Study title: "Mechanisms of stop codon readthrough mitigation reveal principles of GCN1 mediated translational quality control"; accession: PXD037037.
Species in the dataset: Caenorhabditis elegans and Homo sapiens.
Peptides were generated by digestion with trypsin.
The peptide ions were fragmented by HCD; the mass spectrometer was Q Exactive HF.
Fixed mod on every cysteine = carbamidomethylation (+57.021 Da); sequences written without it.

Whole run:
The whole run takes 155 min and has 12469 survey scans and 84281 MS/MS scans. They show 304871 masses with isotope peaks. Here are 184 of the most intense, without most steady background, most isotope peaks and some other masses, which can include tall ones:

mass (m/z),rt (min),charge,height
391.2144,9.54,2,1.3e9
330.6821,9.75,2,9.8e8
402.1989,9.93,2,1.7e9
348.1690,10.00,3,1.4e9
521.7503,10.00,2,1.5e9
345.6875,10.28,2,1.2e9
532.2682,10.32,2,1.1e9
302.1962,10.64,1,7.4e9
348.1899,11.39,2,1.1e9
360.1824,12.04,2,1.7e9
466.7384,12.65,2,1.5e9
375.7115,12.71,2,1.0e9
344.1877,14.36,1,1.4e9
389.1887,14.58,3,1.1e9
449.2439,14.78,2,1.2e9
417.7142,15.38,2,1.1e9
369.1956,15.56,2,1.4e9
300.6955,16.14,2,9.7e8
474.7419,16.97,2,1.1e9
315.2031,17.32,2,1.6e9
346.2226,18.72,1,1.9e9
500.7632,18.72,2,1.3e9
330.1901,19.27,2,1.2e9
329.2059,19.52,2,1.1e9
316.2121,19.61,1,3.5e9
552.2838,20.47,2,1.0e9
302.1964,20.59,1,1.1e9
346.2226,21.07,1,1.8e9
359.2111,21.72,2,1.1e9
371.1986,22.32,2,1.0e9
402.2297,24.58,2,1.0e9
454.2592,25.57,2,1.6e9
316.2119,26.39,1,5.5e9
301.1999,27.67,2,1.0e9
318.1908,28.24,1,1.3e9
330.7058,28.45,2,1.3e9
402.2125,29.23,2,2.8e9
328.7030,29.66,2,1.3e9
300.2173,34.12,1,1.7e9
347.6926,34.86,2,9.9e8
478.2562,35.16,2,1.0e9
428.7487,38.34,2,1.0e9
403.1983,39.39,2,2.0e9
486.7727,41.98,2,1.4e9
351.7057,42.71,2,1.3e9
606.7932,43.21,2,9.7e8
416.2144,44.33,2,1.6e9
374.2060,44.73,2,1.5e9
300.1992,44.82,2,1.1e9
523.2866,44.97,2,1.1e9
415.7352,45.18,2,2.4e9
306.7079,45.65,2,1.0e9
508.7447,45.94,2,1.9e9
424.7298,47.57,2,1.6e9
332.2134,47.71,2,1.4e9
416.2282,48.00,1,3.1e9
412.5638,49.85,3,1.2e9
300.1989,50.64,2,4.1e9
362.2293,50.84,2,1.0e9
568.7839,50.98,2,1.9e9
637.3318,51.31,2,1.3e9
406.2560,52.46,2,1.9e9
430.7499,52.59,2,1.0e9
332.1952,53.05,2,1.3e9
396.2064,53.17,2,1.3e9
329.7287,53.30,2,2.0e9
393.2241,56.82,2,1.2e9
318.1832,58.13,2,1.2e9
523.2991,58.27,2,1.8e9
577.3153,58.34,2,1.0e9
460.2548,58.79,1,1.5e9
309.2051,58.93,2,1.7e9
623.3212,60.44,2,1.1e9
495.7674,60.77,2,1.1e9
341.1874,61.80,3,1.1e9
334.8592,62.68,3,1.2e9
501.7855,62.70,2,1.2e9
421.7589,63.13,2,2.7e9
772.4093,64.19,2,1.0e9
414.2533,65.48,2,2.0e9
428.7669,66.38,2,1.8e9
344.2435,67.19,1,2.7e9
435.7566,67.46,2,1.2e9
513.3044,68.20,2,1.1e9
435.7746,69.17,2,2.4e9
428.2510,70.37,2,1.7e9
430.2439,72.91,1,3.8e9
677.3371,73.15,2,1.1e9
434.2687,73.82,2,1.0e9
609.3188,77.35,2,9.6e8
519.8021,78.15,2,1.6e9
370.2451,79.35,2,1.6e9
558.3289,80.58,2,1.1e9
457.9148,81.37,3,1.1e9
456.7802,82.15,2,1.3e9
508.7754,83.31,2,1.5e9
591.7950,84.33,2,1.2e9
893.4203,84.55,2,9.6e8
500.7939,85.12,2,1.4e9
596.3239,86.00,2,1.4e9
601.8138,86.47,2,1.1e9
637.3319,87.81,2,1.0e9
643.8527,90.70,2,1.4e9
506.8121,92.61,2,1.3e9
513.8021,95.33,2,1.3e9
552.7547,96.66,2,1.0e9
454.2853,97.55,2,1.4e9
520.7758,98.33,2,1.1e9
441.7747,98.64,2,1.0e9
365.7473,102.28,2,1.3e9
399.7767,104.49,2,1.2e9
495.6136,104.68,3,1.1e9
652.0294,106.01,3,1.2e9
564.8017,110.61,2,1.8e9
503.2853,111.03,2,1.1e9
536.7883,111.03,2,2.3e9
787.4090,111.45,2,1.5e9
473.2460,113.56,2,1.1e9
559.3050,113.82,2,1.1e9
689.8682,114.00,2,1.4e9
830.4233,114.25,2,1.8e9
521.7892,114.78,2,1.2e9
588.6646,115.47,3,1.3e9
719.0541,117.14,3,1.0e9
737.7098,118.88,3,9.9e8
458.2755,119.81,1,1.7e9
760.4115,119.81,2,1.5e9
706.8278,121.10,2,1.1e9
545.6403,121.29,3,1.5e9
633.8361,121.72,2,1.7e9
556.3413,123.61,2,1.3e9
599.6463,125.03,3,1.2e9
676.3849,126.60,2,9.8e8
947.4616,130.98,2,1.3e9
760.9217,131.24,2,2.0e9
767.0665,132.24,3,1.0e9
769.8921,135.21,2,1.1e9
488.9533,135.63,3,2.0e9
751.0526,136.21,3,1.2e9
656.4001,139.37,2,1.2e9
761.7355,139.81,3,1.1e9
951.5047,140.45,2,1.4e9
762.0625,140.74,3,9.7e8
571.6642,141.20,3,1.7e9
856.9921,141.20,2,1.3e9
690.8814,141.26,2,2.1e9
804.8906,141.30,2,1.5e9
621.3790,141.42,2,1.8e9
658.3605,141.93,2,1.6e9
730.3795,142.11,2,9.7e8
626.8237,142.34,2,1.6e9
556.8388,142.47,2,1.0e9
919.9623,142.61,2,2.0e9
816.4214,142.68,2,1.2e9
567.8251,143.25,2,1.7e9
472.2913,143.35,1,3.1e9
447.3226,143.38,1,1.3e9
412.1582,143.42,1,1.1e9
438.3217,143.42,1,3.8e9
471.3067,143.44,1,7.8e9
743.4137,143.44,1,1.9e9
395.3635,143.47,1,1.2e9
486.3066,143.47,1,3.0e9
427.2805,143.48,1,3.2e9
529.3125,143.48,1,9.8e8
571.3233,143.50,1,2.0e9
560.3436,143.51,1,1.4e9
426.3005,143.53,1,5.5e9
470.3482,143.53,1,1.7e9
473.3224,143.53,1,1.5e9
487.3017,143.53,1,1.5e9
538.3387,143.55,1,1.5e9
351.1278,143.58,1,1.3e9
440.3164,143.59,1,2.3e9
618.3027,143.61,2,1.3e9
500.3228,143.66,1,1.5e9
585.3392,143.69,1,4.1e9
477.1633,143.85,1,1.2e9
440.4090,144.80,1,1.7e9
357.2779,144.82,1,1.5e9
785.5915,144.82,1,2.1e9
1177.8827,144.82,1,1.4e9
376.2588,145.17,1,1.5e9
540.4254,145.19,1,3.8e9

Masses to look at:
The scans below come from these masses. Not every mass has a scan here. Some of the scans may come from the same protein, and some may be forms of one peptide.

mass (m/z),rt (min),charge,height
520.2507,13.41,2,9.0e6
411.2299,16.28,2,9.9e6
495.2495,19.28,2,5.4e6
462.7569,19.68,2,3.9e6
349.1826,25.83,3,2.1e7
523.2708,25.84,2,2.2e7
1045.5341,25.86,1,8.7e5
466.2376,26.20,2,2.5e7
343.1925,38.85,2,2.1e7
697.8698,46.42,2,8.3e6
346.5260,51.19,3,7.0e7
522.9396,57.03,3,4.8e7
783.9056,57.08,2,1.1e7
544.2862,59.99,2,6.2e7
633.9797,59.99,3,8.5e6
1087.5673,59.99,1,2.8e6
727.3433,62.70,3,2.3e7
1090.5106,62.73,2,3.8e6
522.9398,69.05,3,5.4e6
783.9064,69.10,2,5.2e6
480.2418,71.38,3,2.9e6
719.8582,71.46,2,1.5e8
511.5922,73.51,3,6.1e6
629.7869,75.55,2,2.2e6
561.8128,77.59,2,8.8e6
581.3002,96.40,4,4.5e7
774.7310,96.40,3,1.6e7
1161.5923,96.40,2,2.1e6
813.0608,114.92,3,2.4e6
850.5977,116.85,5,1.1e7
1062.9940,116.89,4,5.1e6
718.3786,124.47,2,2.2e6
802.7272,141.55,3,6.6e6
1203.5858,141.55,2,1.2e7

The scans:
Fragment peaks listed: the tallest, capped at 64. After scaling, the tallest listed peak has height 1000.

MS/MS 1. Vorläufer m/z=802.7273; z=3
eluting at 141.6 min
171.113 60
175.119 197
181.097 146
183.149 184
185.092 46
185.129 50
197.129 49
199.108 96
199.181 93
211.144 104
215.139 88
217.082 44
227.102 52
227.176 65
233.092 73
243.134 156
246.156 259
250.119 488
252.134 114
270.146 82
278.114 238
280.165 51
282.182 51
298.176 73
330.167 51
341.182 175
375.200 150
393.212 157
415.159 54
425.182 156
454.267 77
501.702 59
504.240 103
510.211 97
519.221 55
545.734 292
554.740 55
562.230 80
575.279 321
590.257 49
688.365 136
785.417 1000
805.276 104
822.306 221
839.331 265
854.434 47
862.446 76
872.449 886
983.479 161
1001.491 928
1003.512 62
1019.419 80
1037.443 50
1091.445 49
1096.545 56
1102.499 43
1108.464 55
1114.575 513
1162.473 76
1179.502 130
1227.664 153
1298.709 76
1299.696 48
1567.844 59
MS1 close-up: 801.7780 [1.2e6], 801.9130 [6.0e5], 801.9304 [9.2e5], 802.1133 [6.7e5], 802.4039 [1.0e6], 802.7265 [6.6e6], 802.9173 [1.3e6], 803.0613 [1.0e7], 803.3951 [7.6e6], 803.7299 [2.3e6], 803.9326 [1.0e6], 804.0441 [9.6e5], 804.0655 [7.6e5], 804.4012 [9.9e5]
Suggested sequence: NYFNDNAPTAALLESPIAEEAR (99%)
Annotation: 785.417 is y7; 1001.491 is y9; 872.449 is y8; 1114.575 is y10; 250.119 is a2; 575.279 is y5; 839.331 is b7; 246.156 is y2; 278.114 is b2; 822.306 is b7-NH3; 175.119 is y1; 183.149 is internal PI-CO; 341.182 is internal APTA; 983.479 is y9-H2O; 393.212 is y7 2+; 425.182 is b3; 243.134 is internal LE; 1227.664 is y11; 375.200 is y3; 181.097 is internal PT-H2O; 688.365 is y6; 1179.502 is b11; 252.134 is internal APT-H2O; 211.144 is internal PI; 504.240 is y4; 199.108 is internal PT; 199.181 is internal LL-CO; 215.139 is internal LE-CO; 270.146 is internal APT; 1019.419 is b9-H2O; 454.267 is internal PTAAL; 1162.473 is b11-NH3; 298.176 is internal SPI; 227.176 is internal LL; 171.113 is internal PT-CO; 1567.844 is y15; 1108.464 is b10; 415.159 is internal NDNA; 280.165 is internal SPI-H2O; 330.167 is internal LES; 282.182 is internal PIA; 1037.443 is b9; 185.129 is internal AL; 1091.445 is b10-NH3; 854.434 is y8-H2O; 185.092 is internal SP; 217.082 is internal ES

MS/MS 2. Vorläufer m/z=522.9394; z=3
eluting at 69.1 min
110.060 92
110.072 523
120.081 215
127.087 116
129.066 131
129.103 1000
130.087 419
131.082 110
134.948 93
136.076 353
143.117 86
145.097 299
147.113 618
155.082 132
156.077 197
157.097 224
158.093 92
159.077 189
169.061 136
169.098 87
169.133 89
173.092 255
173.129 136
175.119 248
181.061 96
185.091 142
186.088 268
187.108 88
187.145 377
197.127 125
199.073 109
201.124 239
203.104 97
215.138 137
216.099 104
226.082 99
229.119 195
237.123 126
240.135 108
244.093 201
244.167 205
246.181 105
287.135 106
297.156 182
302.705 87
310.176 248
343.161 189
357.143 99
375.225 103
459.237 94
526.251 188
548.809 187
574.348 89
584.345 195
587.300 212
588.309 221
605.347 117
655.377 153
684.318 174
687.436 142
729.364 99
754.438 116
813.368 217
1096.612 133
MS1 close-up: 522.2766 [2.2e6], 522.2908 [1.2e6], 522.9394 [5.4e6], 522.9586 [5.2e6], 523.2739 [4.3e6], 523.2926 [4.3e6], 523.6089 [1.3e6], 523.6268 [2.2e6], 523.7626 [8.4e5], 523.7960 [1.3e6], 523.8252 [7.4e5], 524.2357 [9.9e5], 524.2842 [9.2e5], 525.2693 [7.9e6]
Suggested sequence: KLVQDAVESASEYK (99%)
Annotation: 129.103 is y1-H2O; 147.113 is y1; 130.087 is y1-NH3; 136.076 is Imm-Y; 310.176 is y2; 813.368 is y7; 584.345 is b5; 343.161 is internal VQD; 526.251 is y4; 684.318 is y6; 655.377 is b6; 754.438 is b7

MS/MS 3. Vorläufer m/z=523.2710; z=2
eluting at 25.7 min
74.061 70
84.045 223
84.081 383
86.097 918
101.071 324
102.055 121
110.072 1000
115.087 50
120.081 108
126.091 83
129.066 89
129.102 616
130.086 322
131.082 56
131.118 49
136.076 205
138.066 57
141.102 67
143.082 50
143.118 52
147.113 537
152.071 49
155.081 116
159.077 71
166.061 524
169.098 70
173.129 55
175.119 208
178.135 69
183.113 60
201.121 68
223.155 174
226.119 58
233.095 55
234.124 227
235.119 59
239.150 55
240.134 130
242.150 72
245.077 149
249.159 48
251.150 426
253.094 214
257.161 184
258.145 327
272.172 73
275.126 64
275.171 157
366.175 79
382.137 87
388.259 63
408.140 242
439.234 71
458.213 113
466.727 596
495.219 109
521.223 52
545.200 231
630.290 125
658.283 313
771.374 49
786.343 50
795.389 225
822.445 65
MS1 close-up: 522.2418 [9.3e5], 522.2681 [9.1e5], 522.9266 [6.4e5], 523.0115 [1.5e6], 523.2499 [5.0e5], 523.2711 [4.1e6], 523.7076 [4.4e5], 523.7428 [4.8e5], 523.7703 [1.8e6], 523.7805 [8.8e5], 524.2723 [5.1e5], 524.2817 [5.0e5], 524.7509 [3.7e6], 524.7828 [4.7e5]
Suggested sequence: IHDEYIQK (99%)
Annotation: 110.072 is Imm-H; 86.097 is Imm-L/I; 129.102 is y1-H2O; 466.727 is y7 2+; 147.113 is y1; 251.150 is b2; 84.081 is Imm-K-NH3; 258.145 is y2-NH3; 101.071 is Imm-Q; 130.086 is y1-NH3; 658.283 is b5; 408.140 is internal DEY; 545.200 is internal HDEY; 795.389 is y6; 84.045 is Imm-E-H2O; 253.094 is internal HD; 136.076 is Imm-Y; 257.161 is y2-H2O; 223.155 is a2; 275.171 is y2; 245.077 is internal DE; 630.290 is a5; 102.055 is Imm-E; 458.213 is y7-NH3 2+; 495.219 is b4; 382.137 is internal HDE; 366.175 is b3; 242.150 is internal IQ; 388.259 is y3; 521.223 is internal DEYI; 771.374 is b6

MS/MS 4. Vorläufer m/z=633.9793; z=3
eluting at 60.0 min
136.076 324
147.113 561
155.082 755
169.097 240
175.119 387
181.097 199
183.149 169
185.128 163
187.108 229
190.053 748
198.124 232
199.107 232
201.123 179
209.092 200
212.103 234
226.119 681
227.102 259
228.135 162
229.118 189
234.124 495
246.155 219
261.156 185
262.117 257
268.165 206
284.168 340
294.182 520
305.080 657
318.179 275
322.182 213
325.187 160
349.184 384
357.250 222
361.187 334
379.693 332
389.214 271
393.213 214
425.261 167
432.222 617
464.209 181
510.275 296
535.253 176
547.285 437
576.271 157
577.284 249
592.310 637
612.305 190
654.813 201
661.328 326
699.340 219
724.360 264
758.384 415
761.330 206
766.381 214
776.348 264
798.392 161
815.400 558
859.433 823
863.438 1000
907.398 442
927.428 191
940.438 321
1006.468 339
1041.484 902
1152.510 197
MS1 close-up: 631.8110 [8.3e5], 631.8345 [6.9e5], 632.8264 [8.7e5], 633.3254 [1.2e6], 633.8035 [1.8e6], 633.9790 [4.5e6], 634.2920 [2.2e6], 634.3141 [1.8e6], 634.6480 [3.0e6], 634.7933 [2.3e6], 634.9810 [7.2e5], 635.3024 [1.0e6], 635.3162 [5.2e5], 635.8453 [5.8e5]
Suggested sequence: GPLGPP[Oxidation]GPP[Oxidation]GPEGPNGTAGNK (65%) / something else (35%)
Annotation: 859.433 is b10; 155.082 is b2; 592.310 is b7; 147.113 is y1; 815.400 is y9; 547.285 is y6; 758.384 is y8; 379.693 is y8 2+; 661.328 is y7; 318.179 is y3; 389.214 is y4; 268.165 is b3; 654.813 is y14 2+; 261.156 is y2; 464.209 is y10-NH3 2+; 535.253 is internal PP[Oxidation]GPP[Oxidation]G; 325.187 is b4

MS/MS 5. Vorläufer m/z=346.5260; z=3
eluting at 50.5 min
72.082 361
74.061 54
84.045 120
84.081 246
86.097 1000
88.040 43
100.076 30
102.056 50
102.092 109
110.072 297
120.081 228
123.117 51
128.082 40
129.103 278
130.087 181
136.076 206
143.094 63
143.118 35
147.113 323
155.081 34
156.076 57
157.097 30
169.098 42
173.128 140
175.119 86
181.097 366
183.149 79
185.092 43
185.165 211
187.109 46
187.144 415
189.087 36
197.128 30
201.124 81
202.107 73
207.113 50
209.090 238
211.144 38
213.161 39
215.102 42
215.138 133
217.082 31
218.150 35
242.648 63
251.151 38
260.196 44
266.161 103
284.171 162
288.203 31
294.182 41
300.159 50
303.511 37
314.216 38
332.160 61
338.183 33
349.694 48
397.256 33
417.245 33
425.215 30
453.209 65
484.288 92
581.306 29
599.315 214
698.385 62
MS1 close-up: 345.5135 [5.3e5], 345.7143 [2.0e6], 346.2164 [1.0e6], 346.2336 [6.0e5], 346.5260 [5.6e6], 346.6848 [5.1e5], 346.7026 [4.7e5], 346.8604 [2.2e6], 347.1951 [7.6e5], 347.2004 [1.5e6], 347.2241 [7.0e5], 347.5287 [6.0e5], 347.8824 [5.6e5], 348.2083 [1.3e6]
Suggested sequence: EPIVDSLHK (99%)
Annotation: 86.097 is Imm-L/I; 72.082 is Imm-V; 147.113 is y1; 110.072 is Imm-H; 129.103 is y1-H2O; 84.081 is Imm-K-NH3; 209.090 is b2-H2O; 599.315 is y5; 185.165 is internal IV-CO; 130.087 is y1-NH3; 284.171 is y2; 173.128 is internal SL-CO; 84.045 is Imm-E-H2O; 266.161 is y2-H2O; 484.288 is y4; 201.124 is internal SL; 183.149 is internal PI-CO; 453.209 is internal DSLH; 242.648 is y4 2+; 698.385 is y6; 74.061 is y1 2+; 300.159 is y5 2+; 102.056 is a1; 349.694 is y6 2+; 187.109 is internal VD-CO; 88.040 is Imm-D; 215.102 is internal VD; 213.161 is internal IV; 251.151 is internal LH; 211.144 is internal PI; 303.511 is y8 3+; 397.256 is y3; 338.183 is internal SLH; 581.306 is y5-H2O

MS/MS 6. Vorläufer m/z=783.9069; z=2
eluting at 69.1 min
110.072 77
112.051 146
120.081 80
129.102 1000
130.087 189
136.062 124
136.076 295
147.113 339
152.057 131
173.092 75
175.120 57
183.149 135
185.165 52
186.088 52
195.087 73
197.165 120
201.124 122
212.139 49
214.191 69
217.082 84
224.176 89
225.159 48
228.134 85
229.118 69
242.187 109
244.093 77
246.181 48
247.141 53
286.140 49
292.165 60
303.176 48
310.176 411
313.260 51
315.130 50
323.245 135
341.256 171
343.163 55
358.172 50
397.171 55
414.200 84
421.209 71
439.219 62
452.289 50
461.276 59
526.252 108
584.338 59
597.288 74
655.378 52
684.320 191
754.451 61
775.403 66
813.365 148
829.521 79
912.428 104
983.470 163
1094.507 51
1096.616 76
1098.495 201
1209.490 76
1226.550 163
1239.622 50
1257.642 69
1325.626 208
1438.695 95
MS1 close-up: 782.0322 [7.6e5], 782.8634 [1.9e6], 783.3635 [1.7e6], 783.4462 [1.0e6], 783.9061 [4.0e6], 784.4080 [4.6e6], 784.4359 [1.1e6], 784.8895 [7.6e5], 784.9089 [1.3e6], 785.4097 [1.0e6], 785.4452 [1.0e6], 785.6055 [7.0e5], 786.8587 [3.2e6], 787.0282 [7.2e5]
Same neutral mass as scan 2, at another charge and at about the same time. Recurring here: that scan's b5, b6, b7, y1, y2, y4, y6 and y7.
Suggested sequence: KLVQDAVESASEYK (99%)
Annotation: 129.102 is y1-H2O; 310.176 is y2; 147.113 is y1; 136.076 is Imm-Y; 1325.626 is y12; 1098.495 is y10; 684.320 is y6; 130.087 is y1-NH3; 341.256 is b3; 1226.550 is y11; 983.470 is y9; 813.365 is y7; 323.245 is b3-H2O; 201.124 is internal VE-CO; 242.187 is b2; 526.252 is y4; 912.428 is y8; 1438.695 is y13; 224.176 is b2-H2O; 228.134 is internal VQ; 217.082 is internal ES; 414.200 is internal VQDA; 244.093 is internal QD; 597.288 is y5; 421.209 is y3-H2O; 229.118 is internal VE; 214.191 is a2; 1257.642 is b12; 439.219 is y3; 754.451 is b7; 292.165 is y2-H2O; 584.338 is b5; 343.163 is internal VQD; 655.378 is b6; 313.260 is a3; 1239.622 is b12-H2O; 452.289 is b4-NH3; 315.130 is internal QDA; 286.140 is internal DAV; 225.159 is b2-NH3

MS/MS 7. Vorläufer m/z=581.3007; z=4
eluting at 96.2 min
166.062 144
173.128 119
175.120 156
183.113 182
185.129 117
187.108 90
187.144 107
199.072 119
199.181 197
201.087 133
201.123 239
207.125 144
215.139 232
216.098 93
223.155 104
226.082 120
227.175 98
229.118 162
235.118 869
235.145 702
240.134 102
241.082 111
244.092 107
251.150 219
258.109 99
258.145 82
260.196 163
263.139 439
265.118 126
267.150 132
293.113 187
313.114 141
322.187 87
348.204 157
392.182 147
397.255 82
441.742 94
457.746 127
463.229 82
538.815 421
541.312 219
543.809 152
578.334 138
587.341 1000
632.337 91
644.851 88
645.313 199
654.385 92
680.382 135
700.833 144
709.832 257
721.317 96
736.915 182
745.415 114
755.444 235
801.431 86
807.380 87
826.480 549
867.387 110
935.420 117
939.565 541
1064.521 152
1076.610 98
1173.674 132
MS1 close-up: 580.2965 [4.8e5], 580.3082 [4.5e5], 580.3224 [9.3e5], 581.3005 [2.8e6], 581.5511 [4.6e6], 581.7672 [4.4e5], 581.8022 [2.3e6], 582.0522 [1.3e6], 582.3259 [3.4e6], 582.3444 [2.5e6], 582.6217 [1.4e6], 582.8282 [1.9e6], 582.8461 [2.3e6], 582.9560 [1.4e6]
Suggested sequence: VYESNQEAIDPHLATISGHLK (99%)
Annotation: 587.341 is y11 2+; 235.118 is internal PH; 235.145 is a2; 826.480 is y8; 939.565 is y9; 263.139 is b2; 538.815 is y10 2+; 201.123 is internal IS; 755.444 is y7; 215.139 is internal TI; 541.312 is y5; 251.150 is internal HL; 293.113 is internal YE; 736.915 is y14 2+; 183.113 is internal IS-H2O; 260.196 is y2; 229.118 is internal ID; 348.204 is internal PHL; 392.182 is b3; 207.125 is internal PH-CO; 578.334 is y11-H2O 2+; 201.087 is internal EA; 1173.674 is y11; 265.118 is internal YE-CO; 173.128 is internal IS-CO; 185.129 is internal AI; 187.144 is internal TI-CO; 223.155 is internal HL-CO; 240.134 is internal ISG-H2O; 258.109 is internal QE; 1076.610 is y10; 721.317 is b6; 654.385 is y6; 644.851 is y12 2+; 322.187 is internal HLA; 801.431 is y15 2+; 258.145 is internal ISG; 463.229 is internal IDPH; 397.255 is y3

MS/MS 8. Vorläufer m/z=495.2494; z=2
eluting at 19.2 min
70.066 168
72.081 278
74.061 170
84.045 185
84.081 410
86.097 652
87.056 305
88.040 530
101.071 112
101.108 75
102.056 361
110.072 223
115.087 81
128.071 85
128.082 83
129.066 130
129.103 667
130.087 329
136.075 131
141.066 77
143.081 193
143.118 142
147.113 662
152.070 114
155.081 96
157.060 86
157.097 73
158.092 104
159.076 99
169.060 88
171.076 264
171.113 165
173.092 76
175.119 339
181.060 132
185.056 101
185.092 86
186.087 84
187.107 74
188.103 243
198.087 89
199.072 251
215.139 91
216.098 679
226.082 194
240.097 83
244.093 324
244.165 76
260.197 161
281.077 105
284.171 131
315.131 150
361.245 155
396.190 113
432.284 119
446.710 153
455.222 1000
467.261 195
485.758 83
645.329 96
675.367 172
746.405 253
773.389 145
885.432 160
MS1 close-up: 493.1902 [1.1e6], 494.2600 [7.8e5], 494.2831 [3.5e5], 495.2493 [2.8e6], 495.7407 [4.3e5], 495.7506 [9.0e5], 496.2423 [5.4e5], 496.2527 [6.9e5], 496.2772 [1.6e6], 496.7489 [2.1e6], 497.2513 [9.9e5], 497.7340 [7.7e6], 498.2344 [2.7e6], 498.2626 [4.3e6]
Suggested sequence: NEANEATLK (99%)
Annotation: 216.098 is a2; 129.103 is y1-H2O; 147.113 is y1; 86.097 is Imm-L/I; 84.081 is Imm-K-NH3; 102.056 is Imm-E; 130.087 is y1-NH3; 244.093 is b2; 87.056 is a1; 746.405 is y7; 226.082 is b2-H2O; 84.045 is Imm-E-H2O; 675.367 is y6; 74.061 is Imm-T; 260.197 is y2; 361.245 is y3; 315.131 is b3; 432.284 is y4; 101.108 is Imm-K

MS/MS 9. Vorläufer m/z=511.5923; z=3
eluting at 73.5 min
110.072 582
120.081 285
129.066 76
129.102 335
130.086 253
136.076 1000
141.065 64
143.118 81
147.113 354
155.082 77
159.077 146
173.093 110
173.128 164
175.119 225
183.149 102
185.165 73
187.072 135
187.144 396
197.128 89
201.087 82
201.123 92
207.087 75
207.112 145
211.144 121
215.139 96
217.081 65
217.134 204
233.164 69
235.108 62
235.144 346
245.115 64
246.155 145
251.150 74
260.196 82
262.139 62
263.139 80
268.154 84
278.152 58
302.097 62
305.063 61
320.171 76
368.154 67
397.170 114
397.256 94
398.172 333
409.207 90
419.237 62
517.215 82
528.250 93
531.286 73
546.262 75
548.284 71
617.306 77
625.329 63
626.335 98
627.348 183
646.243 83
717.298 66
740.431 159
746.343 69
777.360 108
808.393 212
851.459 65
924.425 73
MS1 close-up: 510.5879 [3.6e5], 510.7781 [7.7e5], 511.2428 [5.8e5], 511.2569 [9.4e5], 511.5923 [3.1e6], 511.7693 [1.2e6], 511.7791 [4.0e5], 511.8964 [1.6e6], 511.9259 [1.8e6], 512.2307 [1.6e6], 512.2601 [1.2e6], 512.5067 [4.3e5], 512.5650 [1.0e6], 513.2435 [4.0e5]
Suggested sequence: VYADDTQLTEHLK (99%)
Annotation: 136.076 is Imm-Y; 110.072 is Imm-H; 147.113 is y1; 235.144 is a2; 129.102 is y1-H2O; 130.086 is y1-NH3; 627.348 is y5; 740.431 is y6; 397.256 is y3; 260.196 is y2; 263.139 is b2; 368.154 is internal TEH; 851.459 is y7-NH3; 302.097 is internal ADD

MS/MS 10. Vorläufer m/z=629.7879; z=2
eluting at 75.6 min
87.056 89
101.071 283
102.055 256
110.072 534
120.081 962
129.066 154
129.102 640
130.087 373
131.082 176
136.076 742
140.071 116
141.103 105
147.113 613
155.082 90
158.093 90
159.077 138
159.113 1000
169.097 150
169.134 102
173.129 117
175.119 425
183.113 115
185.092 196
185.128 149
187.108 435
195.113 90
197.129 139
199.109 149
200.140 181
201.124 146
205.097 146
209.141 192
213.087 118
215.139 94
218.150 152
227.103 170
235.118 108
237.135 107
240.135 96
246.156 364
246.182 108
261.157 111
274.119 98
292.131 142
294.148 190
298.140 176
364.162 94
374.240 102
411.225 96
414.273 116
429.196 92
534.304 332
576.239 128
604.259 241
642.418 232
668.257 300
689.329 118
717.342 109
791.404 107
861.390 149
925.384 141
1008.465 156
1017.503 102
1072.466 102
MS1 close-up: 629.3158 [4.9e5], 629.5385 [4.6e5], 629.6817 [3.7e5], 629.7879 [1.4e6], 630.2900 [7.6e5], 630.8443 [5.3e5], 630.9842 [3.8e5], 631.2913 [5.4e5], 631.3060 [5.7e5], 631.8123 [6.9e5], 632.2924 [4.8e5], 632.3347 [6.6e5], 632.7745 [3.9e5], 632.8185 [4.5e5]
Suggested sequence: SVFGSLGSDDM[Oxidation]K (70%) / something else (30%)
Annotation: 159.113 is a2; 120.081 is Imm-F; 129.102 is y1-H2O; 147.113 is y1; 187.108 is b2; 130.087 is y1-NH3; 668.257 is y6; 604.259 is y6-CH4SO; 294.148 is y2; 1008.465 is y10-CH4SO; 169.097 is b2-H2O; 861.390 is y9-CH4SO; 292.131 is internal FGS; 717.342 is y7-CH4SO; 1072.466 is y10; 274.119 is internal FGS-H2O

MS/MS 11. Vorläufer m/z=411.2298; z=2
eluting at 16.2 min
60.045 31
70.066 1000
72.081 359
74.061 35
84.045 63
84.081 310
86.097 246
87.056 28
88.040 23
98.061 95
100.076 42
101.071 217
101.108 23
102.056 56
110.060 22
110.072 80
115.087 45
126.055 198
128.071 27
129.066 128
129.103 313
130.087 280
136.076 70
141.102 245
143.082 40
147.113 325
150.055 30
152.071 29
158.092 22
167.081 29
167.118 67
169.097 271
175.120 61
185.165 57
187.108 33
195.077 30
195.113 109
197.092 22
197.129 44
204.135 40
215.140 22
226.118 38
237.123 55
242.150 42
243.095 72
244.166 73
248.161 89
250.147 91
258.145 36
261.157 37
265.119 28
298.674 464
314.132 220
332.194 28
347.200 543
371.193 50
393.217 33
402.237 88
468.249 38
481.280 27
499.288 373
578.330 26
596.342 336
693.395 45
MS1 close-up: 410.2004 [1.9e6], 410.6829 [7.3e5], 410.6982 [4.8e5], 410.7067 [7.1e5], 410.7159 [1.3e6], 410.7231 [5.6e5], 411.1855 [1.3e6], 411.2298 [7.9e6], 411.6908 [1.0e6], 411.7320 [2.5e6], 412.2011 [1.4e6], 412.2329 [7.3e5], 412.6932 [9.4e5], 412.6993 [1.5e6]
Suggested sequence: GAPPPPTGK (99%)
Annotation: 70.066 is Imm-P; 347.200 is y7 2+; 298.674 is y6 2+; 499.288 is y5; 596.342 is y6; 147.113 is y1; 129.103 is y1-H2O; 84.081 is Imm-K-NH3; 130.087 is y1-NH3; 169.097 is internal AP; 141.102 is internal AP-CO; 101.071 is a2; 129.066 is b2; 195.113 is internal PP; 250.147 is y5 2+; 402.237 is y4; 167.118 is internal PP-CO; 693.395 is y7; 204.135 is y2; 226.118 is b3; 74.061 is Imm-T; 393.217 is internal PPPT; 187.108 is y2-NH3; 481.280 is y5-H2O; 578.330 is y6-H2O; 101.108 is Imm-K

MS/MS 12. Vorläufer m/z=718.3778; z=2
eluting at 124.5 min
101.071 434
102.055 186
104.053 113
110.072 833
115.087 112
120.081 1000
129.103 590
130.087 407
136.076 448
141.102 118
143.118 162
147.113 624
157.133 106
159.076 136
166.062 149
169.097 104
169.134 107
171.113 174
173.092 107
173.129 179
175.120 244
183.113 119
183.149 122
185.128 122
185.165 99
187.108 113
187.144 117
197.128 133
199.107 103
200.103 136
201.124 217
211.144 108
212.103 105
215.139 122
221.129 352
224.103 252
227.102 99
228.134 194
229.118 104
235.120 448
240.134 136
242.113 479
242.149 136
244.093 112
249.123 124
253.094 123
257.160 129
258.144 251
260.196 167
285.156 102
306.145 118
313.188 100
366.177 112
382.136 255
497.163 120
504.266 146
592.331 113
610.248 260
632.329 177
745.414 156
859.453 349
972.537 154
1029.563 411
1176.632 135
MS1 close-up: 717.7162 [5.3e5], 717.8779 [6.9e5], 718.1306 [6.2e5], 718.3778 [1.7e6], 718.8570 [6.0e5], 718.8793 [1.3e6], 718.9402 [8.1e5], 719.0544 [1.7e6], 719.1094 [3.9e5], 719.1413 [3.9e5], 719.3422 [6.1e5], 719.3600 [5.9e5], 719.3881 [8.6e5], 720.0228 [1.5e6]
Suggested sequence: GTTFGINIQDEIK (99%)
Annotation: 120.081 is Imm-F; 147.113 is y1; 129.103 is y1-H2O; 242.113 is b3-H2O; 101.071 is Imm-Q; 1029.563 is y9; 130.087 is y1-NH3; 859.453 is y7; 102.055 is Imm-E; 632.329 is y5; 260.196 is y2; 745.414 is y6; 972.537 is y8; 504.266 is y4; 159.076 is b2; 1176.632 is y10; 306.145 is internal TFG; 285.156 is internal GIN

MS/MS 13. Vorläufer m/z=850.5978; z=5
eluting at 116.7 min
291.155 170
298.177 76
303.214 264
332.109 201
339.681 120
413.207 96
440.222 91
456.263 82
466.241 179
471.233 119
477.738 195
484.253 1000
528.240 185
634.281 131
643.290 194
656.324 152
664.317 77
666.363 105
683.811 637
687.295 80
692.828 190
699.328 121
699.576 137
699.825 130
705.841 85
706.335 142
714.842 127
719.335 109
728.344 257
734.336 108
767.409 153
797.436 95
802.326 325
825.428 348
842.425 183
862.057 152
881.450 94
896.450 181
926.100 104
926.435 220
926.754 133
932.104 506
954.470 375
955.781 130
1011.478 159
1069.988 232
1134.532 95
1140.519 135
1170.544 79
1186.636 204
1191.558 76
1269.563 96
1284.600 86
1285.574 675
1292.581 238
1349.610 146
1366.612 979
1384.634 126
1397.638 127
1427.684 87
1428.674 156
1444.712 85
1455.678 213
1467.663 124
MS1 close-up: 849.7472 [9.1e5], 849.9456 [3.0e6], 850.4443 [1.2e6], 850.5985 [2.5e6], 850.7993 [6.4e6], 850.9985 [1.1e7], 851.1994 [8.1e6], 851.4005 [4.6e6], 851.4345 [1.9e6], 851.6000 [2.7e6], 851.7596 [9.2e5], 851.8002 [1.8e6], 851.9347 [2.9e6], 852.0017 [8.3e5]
Suggested sequence: REPTPPFETDDVAPLSDDKPQFGNQTPEEDETTFDRK (99%)
Annotation: 484.253 is b4; 1366.612 is y11; 1285.574 is b11; 683.811 is y11 2+; 932.104 is y24 3+; 954.470 is b8; 825.428 is b7; 303.214 is y2; 728.344 is b13 2+; 1292.581 is y22 2+; 1069.988 is y18 2+; 1455.678 is b13; 332.109 is internal TDD; 477.738 is b8 2+; 643.290 is b11 2+; 692.828 is b12 2+; 896.450 is y7; 466.241 is b4-H2O; 291.155 is b5 2+; 1011.478 is y8; 767.409 is y6; 656.324 is internal PLSDDK; 862.057 is y22 3+; 1140.519 is y9; 634.281 is b11-H2O 2+; 955.781 is y25 3+; 1397.638 is y24 2+; 1384.634 is b12; 1467.663 is y12; 339.681 is b6 2+; 719.335 is b13-H2O 2+; 734.336 is y12 2+; 666.363 is y5; 413.207 is internal PLSD; 1269.563 is y10; 797.436 is a7; 1427.684 is a13; 1170.544 is b10; 298.177 is internal PLS; 1191.558 is y20 2+

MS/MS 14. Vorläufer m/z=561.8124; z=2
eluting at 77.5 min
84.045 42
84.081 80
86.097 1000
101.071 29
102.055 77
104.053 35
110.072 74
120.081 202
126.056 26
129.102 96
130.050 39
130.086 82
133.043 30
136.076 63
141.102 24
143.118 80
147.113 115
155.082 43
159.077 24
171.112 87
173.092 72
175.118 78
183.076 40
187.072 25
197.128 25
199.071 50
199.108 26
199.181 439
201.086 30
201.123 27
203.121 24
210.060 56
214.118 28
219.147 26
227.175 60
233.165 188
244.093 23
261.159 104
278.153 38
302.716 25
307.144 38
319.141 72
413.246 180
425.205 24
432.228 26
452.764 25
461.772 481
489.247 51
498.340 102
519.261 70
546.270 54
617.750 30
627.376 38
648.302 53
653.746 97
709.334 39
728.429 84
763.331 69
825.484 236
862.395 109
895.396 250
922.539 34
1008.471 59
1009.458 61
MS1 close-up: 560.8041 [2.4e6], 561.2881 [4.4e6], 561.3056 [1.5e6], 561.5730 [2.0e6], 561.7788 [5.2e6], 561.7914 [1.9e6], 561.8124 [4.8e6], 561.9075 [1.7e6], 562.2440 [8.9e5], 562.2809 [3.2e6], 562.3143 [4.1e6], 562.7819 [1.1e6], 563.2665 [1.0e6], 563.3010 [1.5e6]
Suggested sequence: EAPPTEPLLR (99%)
Annotation: 86.097 is Imm-L/I; 461.772 is y8 2+; 199.181 is internal LL-CO; 825.484 is y7; 413.246 is y7 2+; 498.340 is y4; 171.112 is internal PT-CO; 728.429 is y6; 175.118 is y1; 102.055 is a1; 173.092 is a2; 227.175 is internal LL; 84.045 is Imm-E-H2O; 183.076 is b2-H2O; 627.376 is y5; 922.539 is y8; 201.086 is b2; 199.108 is internal PT; 452.764 is y8-H2O 2+; 425.205 is internal PPTE

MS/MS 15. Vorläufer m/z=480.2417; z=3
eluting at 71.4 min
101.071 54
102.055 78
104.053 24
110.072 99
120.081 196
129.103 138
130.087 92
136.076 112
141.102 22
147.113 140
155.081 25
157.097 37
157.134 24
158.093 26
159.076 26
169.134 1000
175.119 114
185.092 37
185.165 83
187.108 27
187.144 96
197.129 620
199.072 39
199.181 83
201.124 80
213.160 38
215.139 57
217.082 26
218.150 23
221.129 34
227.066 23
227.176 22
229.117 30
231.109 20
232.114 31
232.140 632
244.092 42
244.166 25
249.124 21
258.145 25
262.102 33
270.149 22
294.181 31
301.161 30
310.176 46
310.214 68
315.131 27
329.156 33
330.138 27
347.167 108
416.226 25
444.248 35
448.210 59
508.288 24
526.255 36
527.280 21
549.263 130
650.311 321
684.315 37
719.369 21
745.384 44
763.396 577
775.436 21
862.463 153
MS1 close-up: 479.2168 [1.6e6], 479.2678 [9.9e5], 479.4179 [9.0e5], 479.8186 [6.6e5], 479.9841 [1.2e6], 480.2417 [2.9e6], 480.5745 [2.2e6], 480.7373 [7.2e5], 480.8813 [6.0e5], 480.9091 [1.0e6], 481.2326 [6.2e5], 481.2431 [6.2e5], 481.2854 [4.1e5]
Relative to scan 2, the neutral mass is about 128.09 Da lighter. The peaks in common include scan 2's y1, y2, y4 and y6. Shifted by that mass: that scan's b6 to 527.280 (b5 here).
Suggested sequence: LVQDAVESASEYK (90%)
Annotation: 147.113 is y1; 129.103 is y1-H2O; 136.076 is Imm-Y; 130.087 is y1-NH3; 185.165 is a2; 102.055 is Imm-E; 448.210 is y8-NH3 2+; 101.071 is Imm-Q; 310.176 is y2; 213.160 is b2; 684.315 is y6; 526.255 is y4; 527.280 is b5

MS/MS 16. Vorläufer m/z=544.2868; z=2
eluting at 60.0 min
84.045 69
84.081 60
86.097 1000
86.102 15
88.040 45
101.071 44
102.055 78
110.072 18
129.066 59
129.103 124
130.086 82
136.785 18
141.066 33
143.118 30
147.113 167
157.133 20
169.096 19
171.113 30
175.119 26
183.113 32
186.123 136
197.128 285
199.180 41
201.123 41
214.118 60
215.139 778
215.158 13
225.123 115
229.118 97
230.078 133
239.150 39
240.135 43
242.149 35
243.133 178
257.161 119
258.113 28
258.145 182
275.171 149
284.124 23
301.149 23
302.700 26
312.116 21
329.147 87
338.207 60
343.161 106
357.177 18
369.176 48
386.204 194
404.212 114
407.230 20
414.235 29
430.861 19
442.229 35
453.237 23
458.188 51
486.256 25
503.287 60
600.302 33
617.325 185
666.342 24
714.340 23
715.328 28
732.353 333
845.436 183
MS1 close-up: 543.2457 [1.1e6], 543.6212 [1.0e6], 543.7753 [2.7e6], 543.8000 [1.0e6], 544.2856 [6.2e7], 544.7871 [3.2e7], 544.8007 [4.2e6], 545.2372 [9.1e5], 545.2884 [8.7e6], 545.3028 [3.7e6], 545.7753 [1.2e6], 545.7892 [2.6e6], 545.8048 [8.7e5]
Suggested sequence: ELLDNVEQK (99%)
Annotation: 86.097 is Imm-L/I; 215.139 is a2; 732.353 is y6; 386.204 is y3-H2O; 617.325 is y5; 845.436 is y7; 258.145 is y2-NH3; 243.133 is b2; 147.113 is y1; 275.171 is y2; 186.123 is internal NV-CO; 230.078 is internal DN; 129.103 is y1-H2O; 257.161 is y2-H2O; 225.123 is b2-H2O; 404.212 is y3; 343.161 is internal LDN; 229.118 is internal LD; 329.147 is internal DNV; 130.086 is y1-NH3; 102.055 is a1; 84.045 is Imm-E-H2O; 84.081 is Imm-K-NH3; 338.207 is b3-H2O; 503.287 is y4; 214.118 is internal NV; 458.188 is internal DNVE; 88.040 is Imm-D; 101.071 is Imm-Q; 201.123 is internal LD-CO; 442.229 is internal LDNV; 600.302 is y5-NH3; 715.328 is y6-NH3; 486.256 is y4-NH3; 666.342 is b6-H2O; 714.340 is y6-H2O; 453.237 is b4-H2O; 357.177 is internal VEQ

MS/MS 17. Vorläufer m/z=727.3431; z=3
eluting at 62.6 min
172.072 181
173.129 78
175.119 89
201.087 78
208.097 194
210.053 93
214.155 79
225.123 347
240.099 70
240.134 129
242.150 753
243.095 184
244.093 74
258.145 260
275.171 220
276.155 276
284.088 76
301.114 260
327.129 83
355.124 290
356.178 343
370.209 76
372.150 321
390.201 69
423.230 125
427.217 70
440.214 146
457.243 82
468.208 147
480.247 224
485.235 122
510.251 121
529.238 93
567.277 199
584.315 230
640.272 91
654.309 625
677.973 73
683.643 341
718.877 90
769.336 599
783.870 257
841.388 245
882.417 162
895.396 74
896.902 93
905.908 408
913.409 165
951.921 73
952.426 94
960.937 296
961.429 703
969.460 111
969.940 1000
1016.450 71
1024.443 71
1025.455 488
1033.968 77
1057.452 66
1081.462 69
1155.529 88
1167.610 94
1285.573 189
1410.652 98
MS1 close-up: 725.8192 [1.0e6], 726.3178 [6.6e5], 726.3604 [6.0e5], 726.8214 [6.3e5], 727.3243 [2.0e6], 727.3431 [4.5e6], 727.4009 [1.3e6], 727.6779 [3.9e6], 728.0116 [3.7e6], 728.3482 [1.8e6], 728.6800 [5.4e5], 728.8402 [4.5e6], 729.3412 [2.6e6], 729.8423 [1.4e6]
Suggested sequence: LQQEDRPSAEGSIDSSGFEK (99%)
Annotation: 969.940 is y18 2+; 242.150 is b2; 961.429 is y18-NH3 2+; 654.309 is y6; 769.336 is y7; 1025.455 is y19-NH3 2+; 905.908 is y17 2+; 225.123 is b2-NH3; 960.937 is y18-H2O 2+; 276.155 is y2; 258.145 is y2-H2O; 783.870 is y15 2+; 841.388 is y16 2+; 480.247 is y4; 567.277 is y5; 882.417 is y8; 423.230 is y3; 485.235 is y9 2+; 969.460 is y9; 1410.652 is y14; 952.426 is y9-NH3; 529.238 is internal QEDR; 896.902 is y17-H2O 2+; 1155.529 is y11; 214.155 is a2; 201.087 is internal AE; 1033.968 is y19 2+; 370.209 is b3

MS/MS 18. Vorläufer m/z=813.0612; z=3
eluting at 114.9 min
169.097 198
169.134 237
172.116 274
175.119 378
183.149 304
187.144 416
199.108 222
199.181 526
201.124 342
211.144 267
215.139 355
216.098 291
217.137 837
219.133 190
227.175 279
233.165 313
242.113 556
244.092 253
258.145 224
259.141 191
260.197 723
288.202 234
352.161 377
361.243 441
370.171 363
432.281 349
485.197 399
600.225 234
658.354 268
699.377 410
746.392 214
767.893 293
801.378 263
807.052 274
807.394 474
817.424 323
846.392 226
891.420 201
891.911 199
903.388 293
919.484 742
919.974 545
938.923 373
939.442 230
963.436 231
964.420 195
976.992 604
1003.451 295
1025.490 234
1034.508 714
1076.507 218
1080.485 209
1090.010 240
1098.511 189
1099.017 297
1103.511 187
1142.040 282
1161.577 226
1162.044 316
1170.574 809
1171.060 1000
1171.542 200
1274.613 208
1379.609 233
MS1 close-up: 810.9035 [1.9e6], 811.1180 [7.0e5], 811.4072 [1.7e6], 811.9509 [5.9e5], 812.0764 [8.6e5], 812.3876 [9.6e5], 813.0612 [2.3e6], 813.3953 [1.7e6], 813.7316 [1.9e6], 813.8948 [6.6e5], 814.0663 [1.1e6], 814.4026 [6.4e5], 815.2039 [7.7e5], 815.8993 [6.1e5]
Against scan 8, the neutral mass is about 1447.68 Da heavier. Recurring here: that scan's y2, y3, y4 and y7.
Suggested sequence: PGSQDDGFVFIERNEANEATLK (99%)
Annotation: 1170.574 is y21 2+; 919.484 is y16 2+; 260.197 is y2; 1034.508 is y18 2+; 976.992 is y17 2+; 242.113 is b3; 807.394 is precursor-NH3 3+; 361.243 is y3; 187.144 is internal TL-CO; 485.197 is b5; 352.161 is b4-H2O; 938.923 is b17 2+; 370.171 is b4; 215.139 is internal TL; 432.281 is y4; 817.424 is y14 2+; 1162.044 is y21-NH3 2+; 1099.017 is y19 2+ 13C; 1003.451 is b18 2+; 767.893 is y13 2+; 903.388 is b9; 216.098 is internal SQ; 1142.040 is y20 2+; 807.052 is precursor-H2O 3+; 244.092 is internal QD; 1090.010 is y19-NH3 2+; 1025.490 is y18-H2O 2+; 600.225 is b6; 846.392 is b15 2+; 1161.577 is y21-H2O 2+; 746.392 is y7; 1080.485 is b20-H2O 2+; 1274.613 is y11; 1098.511 is y19 2+

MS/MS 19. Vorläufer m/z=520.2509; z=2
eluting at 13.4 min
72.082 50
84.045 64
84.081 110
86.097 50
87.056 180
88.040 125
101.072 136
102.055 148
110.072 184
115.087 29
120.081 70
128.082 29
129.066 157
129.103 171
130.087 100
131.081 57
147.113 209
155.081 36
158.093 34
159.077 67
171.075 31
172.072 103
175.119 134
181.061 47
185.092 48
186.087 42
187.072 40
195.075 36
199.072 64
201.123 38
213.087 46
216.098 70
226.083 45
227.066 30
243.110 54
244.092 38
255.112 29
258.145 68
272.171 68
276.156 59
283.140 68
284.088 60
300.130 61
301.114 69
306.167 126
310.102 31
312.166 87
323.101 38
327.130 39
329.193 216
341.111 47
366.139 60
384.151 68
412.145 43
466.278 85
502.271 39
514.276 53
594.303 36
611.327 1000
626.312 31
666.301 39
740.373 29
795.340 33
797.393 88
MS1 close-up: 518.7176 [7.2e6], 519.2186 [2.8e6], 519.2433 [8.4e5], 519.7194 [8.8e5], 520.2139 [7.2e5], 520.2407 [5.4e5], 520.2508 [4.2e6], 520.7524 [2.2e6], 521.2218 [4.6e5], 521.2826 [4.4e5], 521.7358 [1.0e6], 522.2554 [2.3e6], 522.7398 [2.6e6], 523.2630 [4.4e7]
Suggested sequence: GANGEPGQPGR (99%)
Annotation: 611.327 is y6; 329.193 is y3; 87.056 is Imm-N; 129.066 is b2; 102.055 is Imm-E; 101.072 is a2; 175.119 is y1; 306.167 is y6 2+; 172.072 is internal NG; 797.393 is y8; 312.166 is y3-NH3; 301.114 is internal NGE; 283.140 is internal PGQ; 159.077 is internal GE-CO; 84.045 is Imm-E-H2O; 300.130 is b4; 243.110 is b3; 514.276 is y5; 226.083 is b3-NH3; 412.145 is b5-NH3; 186.087 is internal AN; 187.072 is internal GE; 594.303 is y6-NH3; 155.081 is internal PG; 158.093 is y1-NH3; 740.373 is y7

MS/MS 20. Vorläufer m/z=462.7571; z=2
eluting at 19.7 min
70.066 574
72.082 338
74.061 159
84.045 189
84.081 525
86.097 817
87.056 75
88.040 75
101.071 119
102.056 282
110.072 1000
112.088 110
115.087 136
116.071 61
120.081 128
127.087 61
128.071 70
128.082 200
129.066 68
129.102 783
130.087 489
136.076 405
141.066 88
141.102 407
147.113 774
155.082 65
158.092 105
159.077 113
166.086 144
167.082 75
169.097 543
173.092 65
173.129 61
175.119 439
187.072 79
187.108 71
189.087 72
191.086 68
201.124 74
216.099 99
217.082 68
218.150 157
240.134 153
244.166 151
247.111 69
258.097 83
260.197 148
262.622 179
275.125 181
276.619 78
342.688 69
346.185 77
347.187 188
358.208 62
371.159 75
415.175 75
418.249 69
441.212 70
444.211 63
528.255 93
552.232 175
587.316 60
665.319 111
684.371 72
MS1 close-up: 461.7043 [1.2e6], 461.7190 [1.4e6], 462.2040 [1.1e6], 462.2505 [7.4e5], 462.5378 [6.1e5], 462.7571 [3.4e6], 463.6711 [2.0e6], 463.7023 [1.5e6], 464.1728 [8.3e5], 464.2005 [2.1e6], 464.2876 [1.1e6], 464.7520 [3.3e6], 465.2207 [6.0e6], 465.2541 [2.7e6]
Suggested sequence: HHNYLLK (80%) / something else (20%)
Annotation: 110.072 is Imm-H; 86.097 is Imm-L/I; 129.102 is y1-H2O; 147.113 is y1; 84.081 is Imm-K-NH3; 130.087 is y1-NH3; 136.076 is Imm-Y; 275.125 is b2; 552.232 is b4; 260.197 is y2; 665.319 is b5; 528.255 is internal HNYL; 276.619 is b4 2+; 415.175 is internal HNY; 87.056 is Imm-N; 371.159 is b3-H2O

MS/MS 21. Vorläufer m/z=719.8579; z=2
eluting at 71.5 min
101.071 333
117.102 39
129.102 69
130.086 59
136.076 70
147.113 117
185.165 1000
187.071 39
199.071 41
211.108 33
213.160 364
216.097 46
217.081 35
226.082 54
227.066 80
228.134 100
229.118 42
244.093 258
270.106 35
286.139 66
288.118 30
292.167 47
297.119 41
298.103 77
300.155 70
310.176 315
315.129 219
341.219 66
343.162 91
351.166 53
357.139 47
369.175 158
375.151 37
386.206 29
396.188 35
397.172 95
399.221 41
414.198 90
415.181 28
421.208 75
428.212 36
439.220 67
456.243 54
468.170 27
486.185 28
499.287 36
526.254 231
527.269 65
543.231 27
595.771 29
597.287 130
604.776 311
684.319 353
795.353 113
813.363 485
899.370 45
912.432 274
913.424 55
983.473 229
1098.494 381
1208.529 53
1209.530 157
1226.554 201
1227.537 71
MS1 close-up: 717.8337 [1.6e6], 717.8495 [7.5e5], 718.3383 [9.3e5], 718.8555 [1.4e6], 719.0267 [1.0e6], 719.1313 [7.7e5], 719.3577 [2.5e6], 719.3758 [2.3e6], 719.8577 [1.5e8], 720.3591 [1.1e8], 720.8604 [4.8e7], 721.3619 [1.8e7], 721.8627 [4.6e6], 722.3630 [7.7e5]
The same neutral mass as scan 15, at another charge and at about the same time. Shared peaks include that scan's b2, y1, y2, y4 and y6.
Suggested sequence: LVQDAVESASEYK (99%)
Annotation: 185.165 is a2; 813.363 is y7; 1098.494 is y10; 213.160 is b2; 684.319 is y6; 101.071 is Imm-Q; 310.176 is y2; 604.776 is y11-H2O 2+; 912.432 is y8; 244.093 is internal QD; 526.254 is y4; 983.473 is y9; 315.129 is internal QDA; 1226.554 is y11; 1209.530 is y11-NH3; 597.287 is y5; 147.113 is y1; 795.353 is y7-H2O; 228.134 is internal VQ; 343.162 is internal VQD; 414.198 is internal VQDA; 421.208 is y3-H2O; 300.155 is internal AVE; 136.076 is Imm-Y; 129.102 is y1-H2O; 439.220 is y3; 286.139 is internal DAV; 341.219 is b3; 130.086 is y1-NH3; 456.243 is b4; 292.167 is y2-H2O; 216.097 is internal QD-CO; 229.118 is internal VE; 199.071 is internal ES-H2O; 187.071 is internal DA; 375.151 is internal ESAS; 270.106 is internal ESA-H2O; 217.081 is internal ES; 211.108 is internal VE-H2O; 288.118 is internal ESA; 415.181 is internal DAVE

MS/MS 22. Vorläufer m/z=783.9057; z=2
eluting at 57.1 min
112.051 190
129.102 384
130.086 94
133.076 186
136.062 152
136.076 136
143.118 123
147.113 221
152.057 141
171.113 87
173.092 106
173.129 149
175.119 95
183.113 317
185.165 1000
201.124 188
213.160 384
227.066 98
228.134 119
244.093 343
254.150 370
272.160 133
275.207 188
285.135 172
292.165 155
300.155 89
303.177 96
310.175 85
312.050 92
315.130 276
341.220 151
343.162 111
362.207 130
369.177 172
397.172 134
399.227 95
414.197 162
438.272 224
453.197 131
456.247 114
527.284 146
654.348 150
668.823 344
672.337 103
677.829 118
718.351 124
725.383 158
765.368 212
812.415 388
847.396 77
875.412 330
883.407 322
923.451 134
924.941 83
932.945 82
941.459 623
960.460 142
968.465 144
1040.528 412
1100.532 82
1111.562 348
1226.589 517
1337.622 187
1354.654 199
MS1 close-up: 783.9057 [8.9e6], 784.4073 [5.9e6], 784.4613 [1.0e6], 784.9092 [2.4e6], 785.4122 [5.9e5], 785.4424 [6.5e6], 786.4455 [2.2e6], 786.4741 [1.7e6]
Compared with scan 15, this peptide measures about 128.09 Da heavier. Recurring here: scan 15's b2, b5 and y1. Moved by the same mass: scan 15's y2 to 438.272 (y3 here), y4 to 654.348 (y5 here), y6 to 812.415 (y7 here).
Suggested sequence: LVQDAVESASEYKK (99%)
Annotation: 185.165 is a2; 941.459 is y8; 1226.589 is y11; 1040.528 is y9; 812.415 is y7; 129.102 is y1-H2O; 213.160 is b2; 1111.562 is y10; 668.823 is y12-H2O 2+; 244.093 is internal QD; 315.130 is internal QDA; 438.272 is y3; 147.113 is y1; 1354.654 is y12; 275.207 is y2; 1337.622 is y12-NH3; 414.197 is internal VQDA; 725.383 is y6; 292.165 is internal YK; 341.220 is b3; 654.348 is y5; 527.284 is b5; 136.076 is Imm-Y; 923.451 is y8-H2O; 718.351 is y13-H2O 2+; 143.118 is internal AV-CO; 228.134 is internal VQ; 677.829 is y12 2+; 456.247 is b4; 343.162 is internal VQD; 130.086 is y1-NH3; 300.155 is internal AVE; 171.113 is internal AV

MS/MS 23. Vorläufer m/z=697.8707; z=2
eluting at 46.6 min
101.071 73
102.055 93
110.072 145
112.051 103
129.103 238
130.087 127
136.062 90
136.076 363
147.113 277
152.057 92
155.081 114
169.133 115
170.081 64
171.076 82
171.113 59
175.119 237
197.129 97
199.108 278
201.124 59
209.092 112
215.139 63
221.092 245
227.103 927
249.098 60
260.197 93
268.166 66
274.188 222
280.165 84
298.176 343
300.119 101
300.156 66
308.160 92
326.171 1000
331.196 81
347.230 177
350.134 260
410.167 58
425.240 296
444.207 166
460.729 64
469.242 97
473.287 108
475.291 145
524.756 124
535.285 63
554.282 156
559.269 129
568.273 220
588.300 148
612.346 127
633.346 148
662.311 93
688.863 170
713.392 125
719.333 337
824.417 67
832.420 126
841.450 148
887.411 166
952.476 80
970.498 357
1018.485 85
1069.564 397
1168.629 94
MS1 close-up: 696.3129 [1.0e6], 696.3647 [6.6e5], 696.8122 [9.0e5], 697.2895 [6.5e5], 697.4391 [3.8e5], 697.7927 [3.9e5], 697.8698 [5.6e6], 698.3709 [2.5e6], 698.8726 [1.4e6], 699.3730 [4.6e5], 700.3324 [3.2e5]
Suggested sequence: DLPVEKYFVER (45%) / something else (55%)
Annotation: 326.171 is b3; 1069.564 is y8; 136.076 is Imm-Y; 970.498 is y7; 298.176 is a3; 425.240 is b4; 175.119 is y1; 568.273 is internal EKYF; 688.863 is precursor-H2O 2+; 554.282 is b5; 841.450 is y6; 102.055 is Imm-E; 308.160 is b3-H2O; 952.476 is y7-H2O; 824.417 is y6-NH3; 535.285 is y8 2+; 201.124 is a2

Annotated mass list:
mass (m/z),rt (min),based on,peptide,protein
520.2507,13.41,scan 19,GANGEPGQPGR,col-119
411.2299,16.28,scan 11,GAPPPPTGK,tmem-120
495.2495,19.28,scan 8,NEANEATLK,ret-1
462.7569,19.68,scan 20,HHNYLLK (uncertain),"tmem-120, if the peptide is right"
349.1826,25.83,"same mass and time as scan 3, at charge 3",IHDEYIQK,tmem-120
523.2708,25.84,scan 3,IHDEYIQK,tmem-120
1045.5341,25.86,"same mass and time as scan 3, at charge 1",IHDEYIQK,tmem-120
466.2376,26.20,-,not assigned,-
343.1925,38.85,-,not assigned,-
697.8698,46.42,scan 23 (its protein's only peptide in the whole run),DLPVEKYFVER (only a guess),"BCOR, if the peptide is right (rests on one peptide)"
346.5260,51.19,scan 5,EPIVDSLHK,ret-1
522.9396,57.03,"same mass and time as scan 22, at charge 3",LVQDAVESASEYKK,ret-1
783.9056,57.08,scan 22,LVQDAVESASEYKK,ret-1
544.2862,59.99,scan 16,ELLDNVEQK,ret-1
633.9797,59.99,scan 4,GPLGPP[Oxidation]GPP[Oxidation]GPEGPNGTAGNK (uncertain),"col-119, if the peptide is right"
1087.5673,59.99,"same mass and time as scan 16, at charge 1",ELLDNVEQK,ret-1
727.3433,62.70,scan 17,LQQEDRPSAEGSIDSSGFEK,ret-1
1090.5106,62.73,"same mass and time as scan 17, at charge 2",LQQEDRPSAEGSIDSSGFEK,ret-1
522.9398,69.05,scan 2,KLVQDAVESASEYK,ret-1
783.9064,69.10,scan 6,KLVQDAVESASEYK,ret-1
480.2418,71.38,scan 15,LVQDAVESASEYK,ret-1
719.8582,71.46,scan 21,LVQDAVESASEYK,ret-1
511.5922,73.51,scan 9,VYADDTQLTEHLK,ttll-12
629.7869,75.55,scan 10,SVFGSLGSDDM[Oxidation]K (uncertain),"ret-1, if the peptide is right"
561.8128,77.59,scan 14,EAPPTEPLLR,tmem-120
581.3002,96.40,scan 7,VYESNQEAIDPHLATISGHLK,ret-1
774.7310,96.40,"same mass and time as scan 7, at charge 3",VYESNQEAIDPHLATISGHLK,ret-1
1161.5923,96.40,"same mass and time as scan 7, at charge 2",VYESNQEAIDPHLATISGHLK,ret-1
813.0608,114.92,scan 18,PGSQDDGFVFIERNEANEATLK,ret-1
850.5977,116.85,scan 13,REPTPPFETDDVAPLSDDKPQFGNQTPEEDETTFDRK,ret-1
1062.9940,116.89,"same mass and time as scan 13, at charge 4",REPTPPFETDDVAPLSDDKPQFGNQTPEEDETTFDRK,ret-1
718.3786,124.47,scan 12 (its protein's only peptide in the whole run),GTTFGINIQDEIK,gob-1 (rests on one peptide)
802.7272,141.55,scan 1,NYFNDNAPTAALLESPIAEEAR,ret-1
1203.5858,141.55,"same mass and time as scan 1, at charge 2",NYFNDNAPTAALLESPIAEEAR,ret-1

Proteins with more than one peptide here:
- Scans 1, 2, 5, 6, 7, 8, 13, 15, 16, 17, 18, 21 and 22: 11 peptides of Reticulon-like protein (ret-1, G5EDI2). These scans cover residues 2728-2747, 2780-2801, 2817-2853, 2865-2873, 2879-2887, 2950-2986 and 3257-3277 of its 3303 residues. Scan 10 may belong here too.
- Scans 3, 11 and 14: 3 peptides of Transmembrane protein 120 homolog (tmem-120, O76687). These scans cover residues 23-30 and 362-380 of its 384 residues. Scan 20 may belong here too.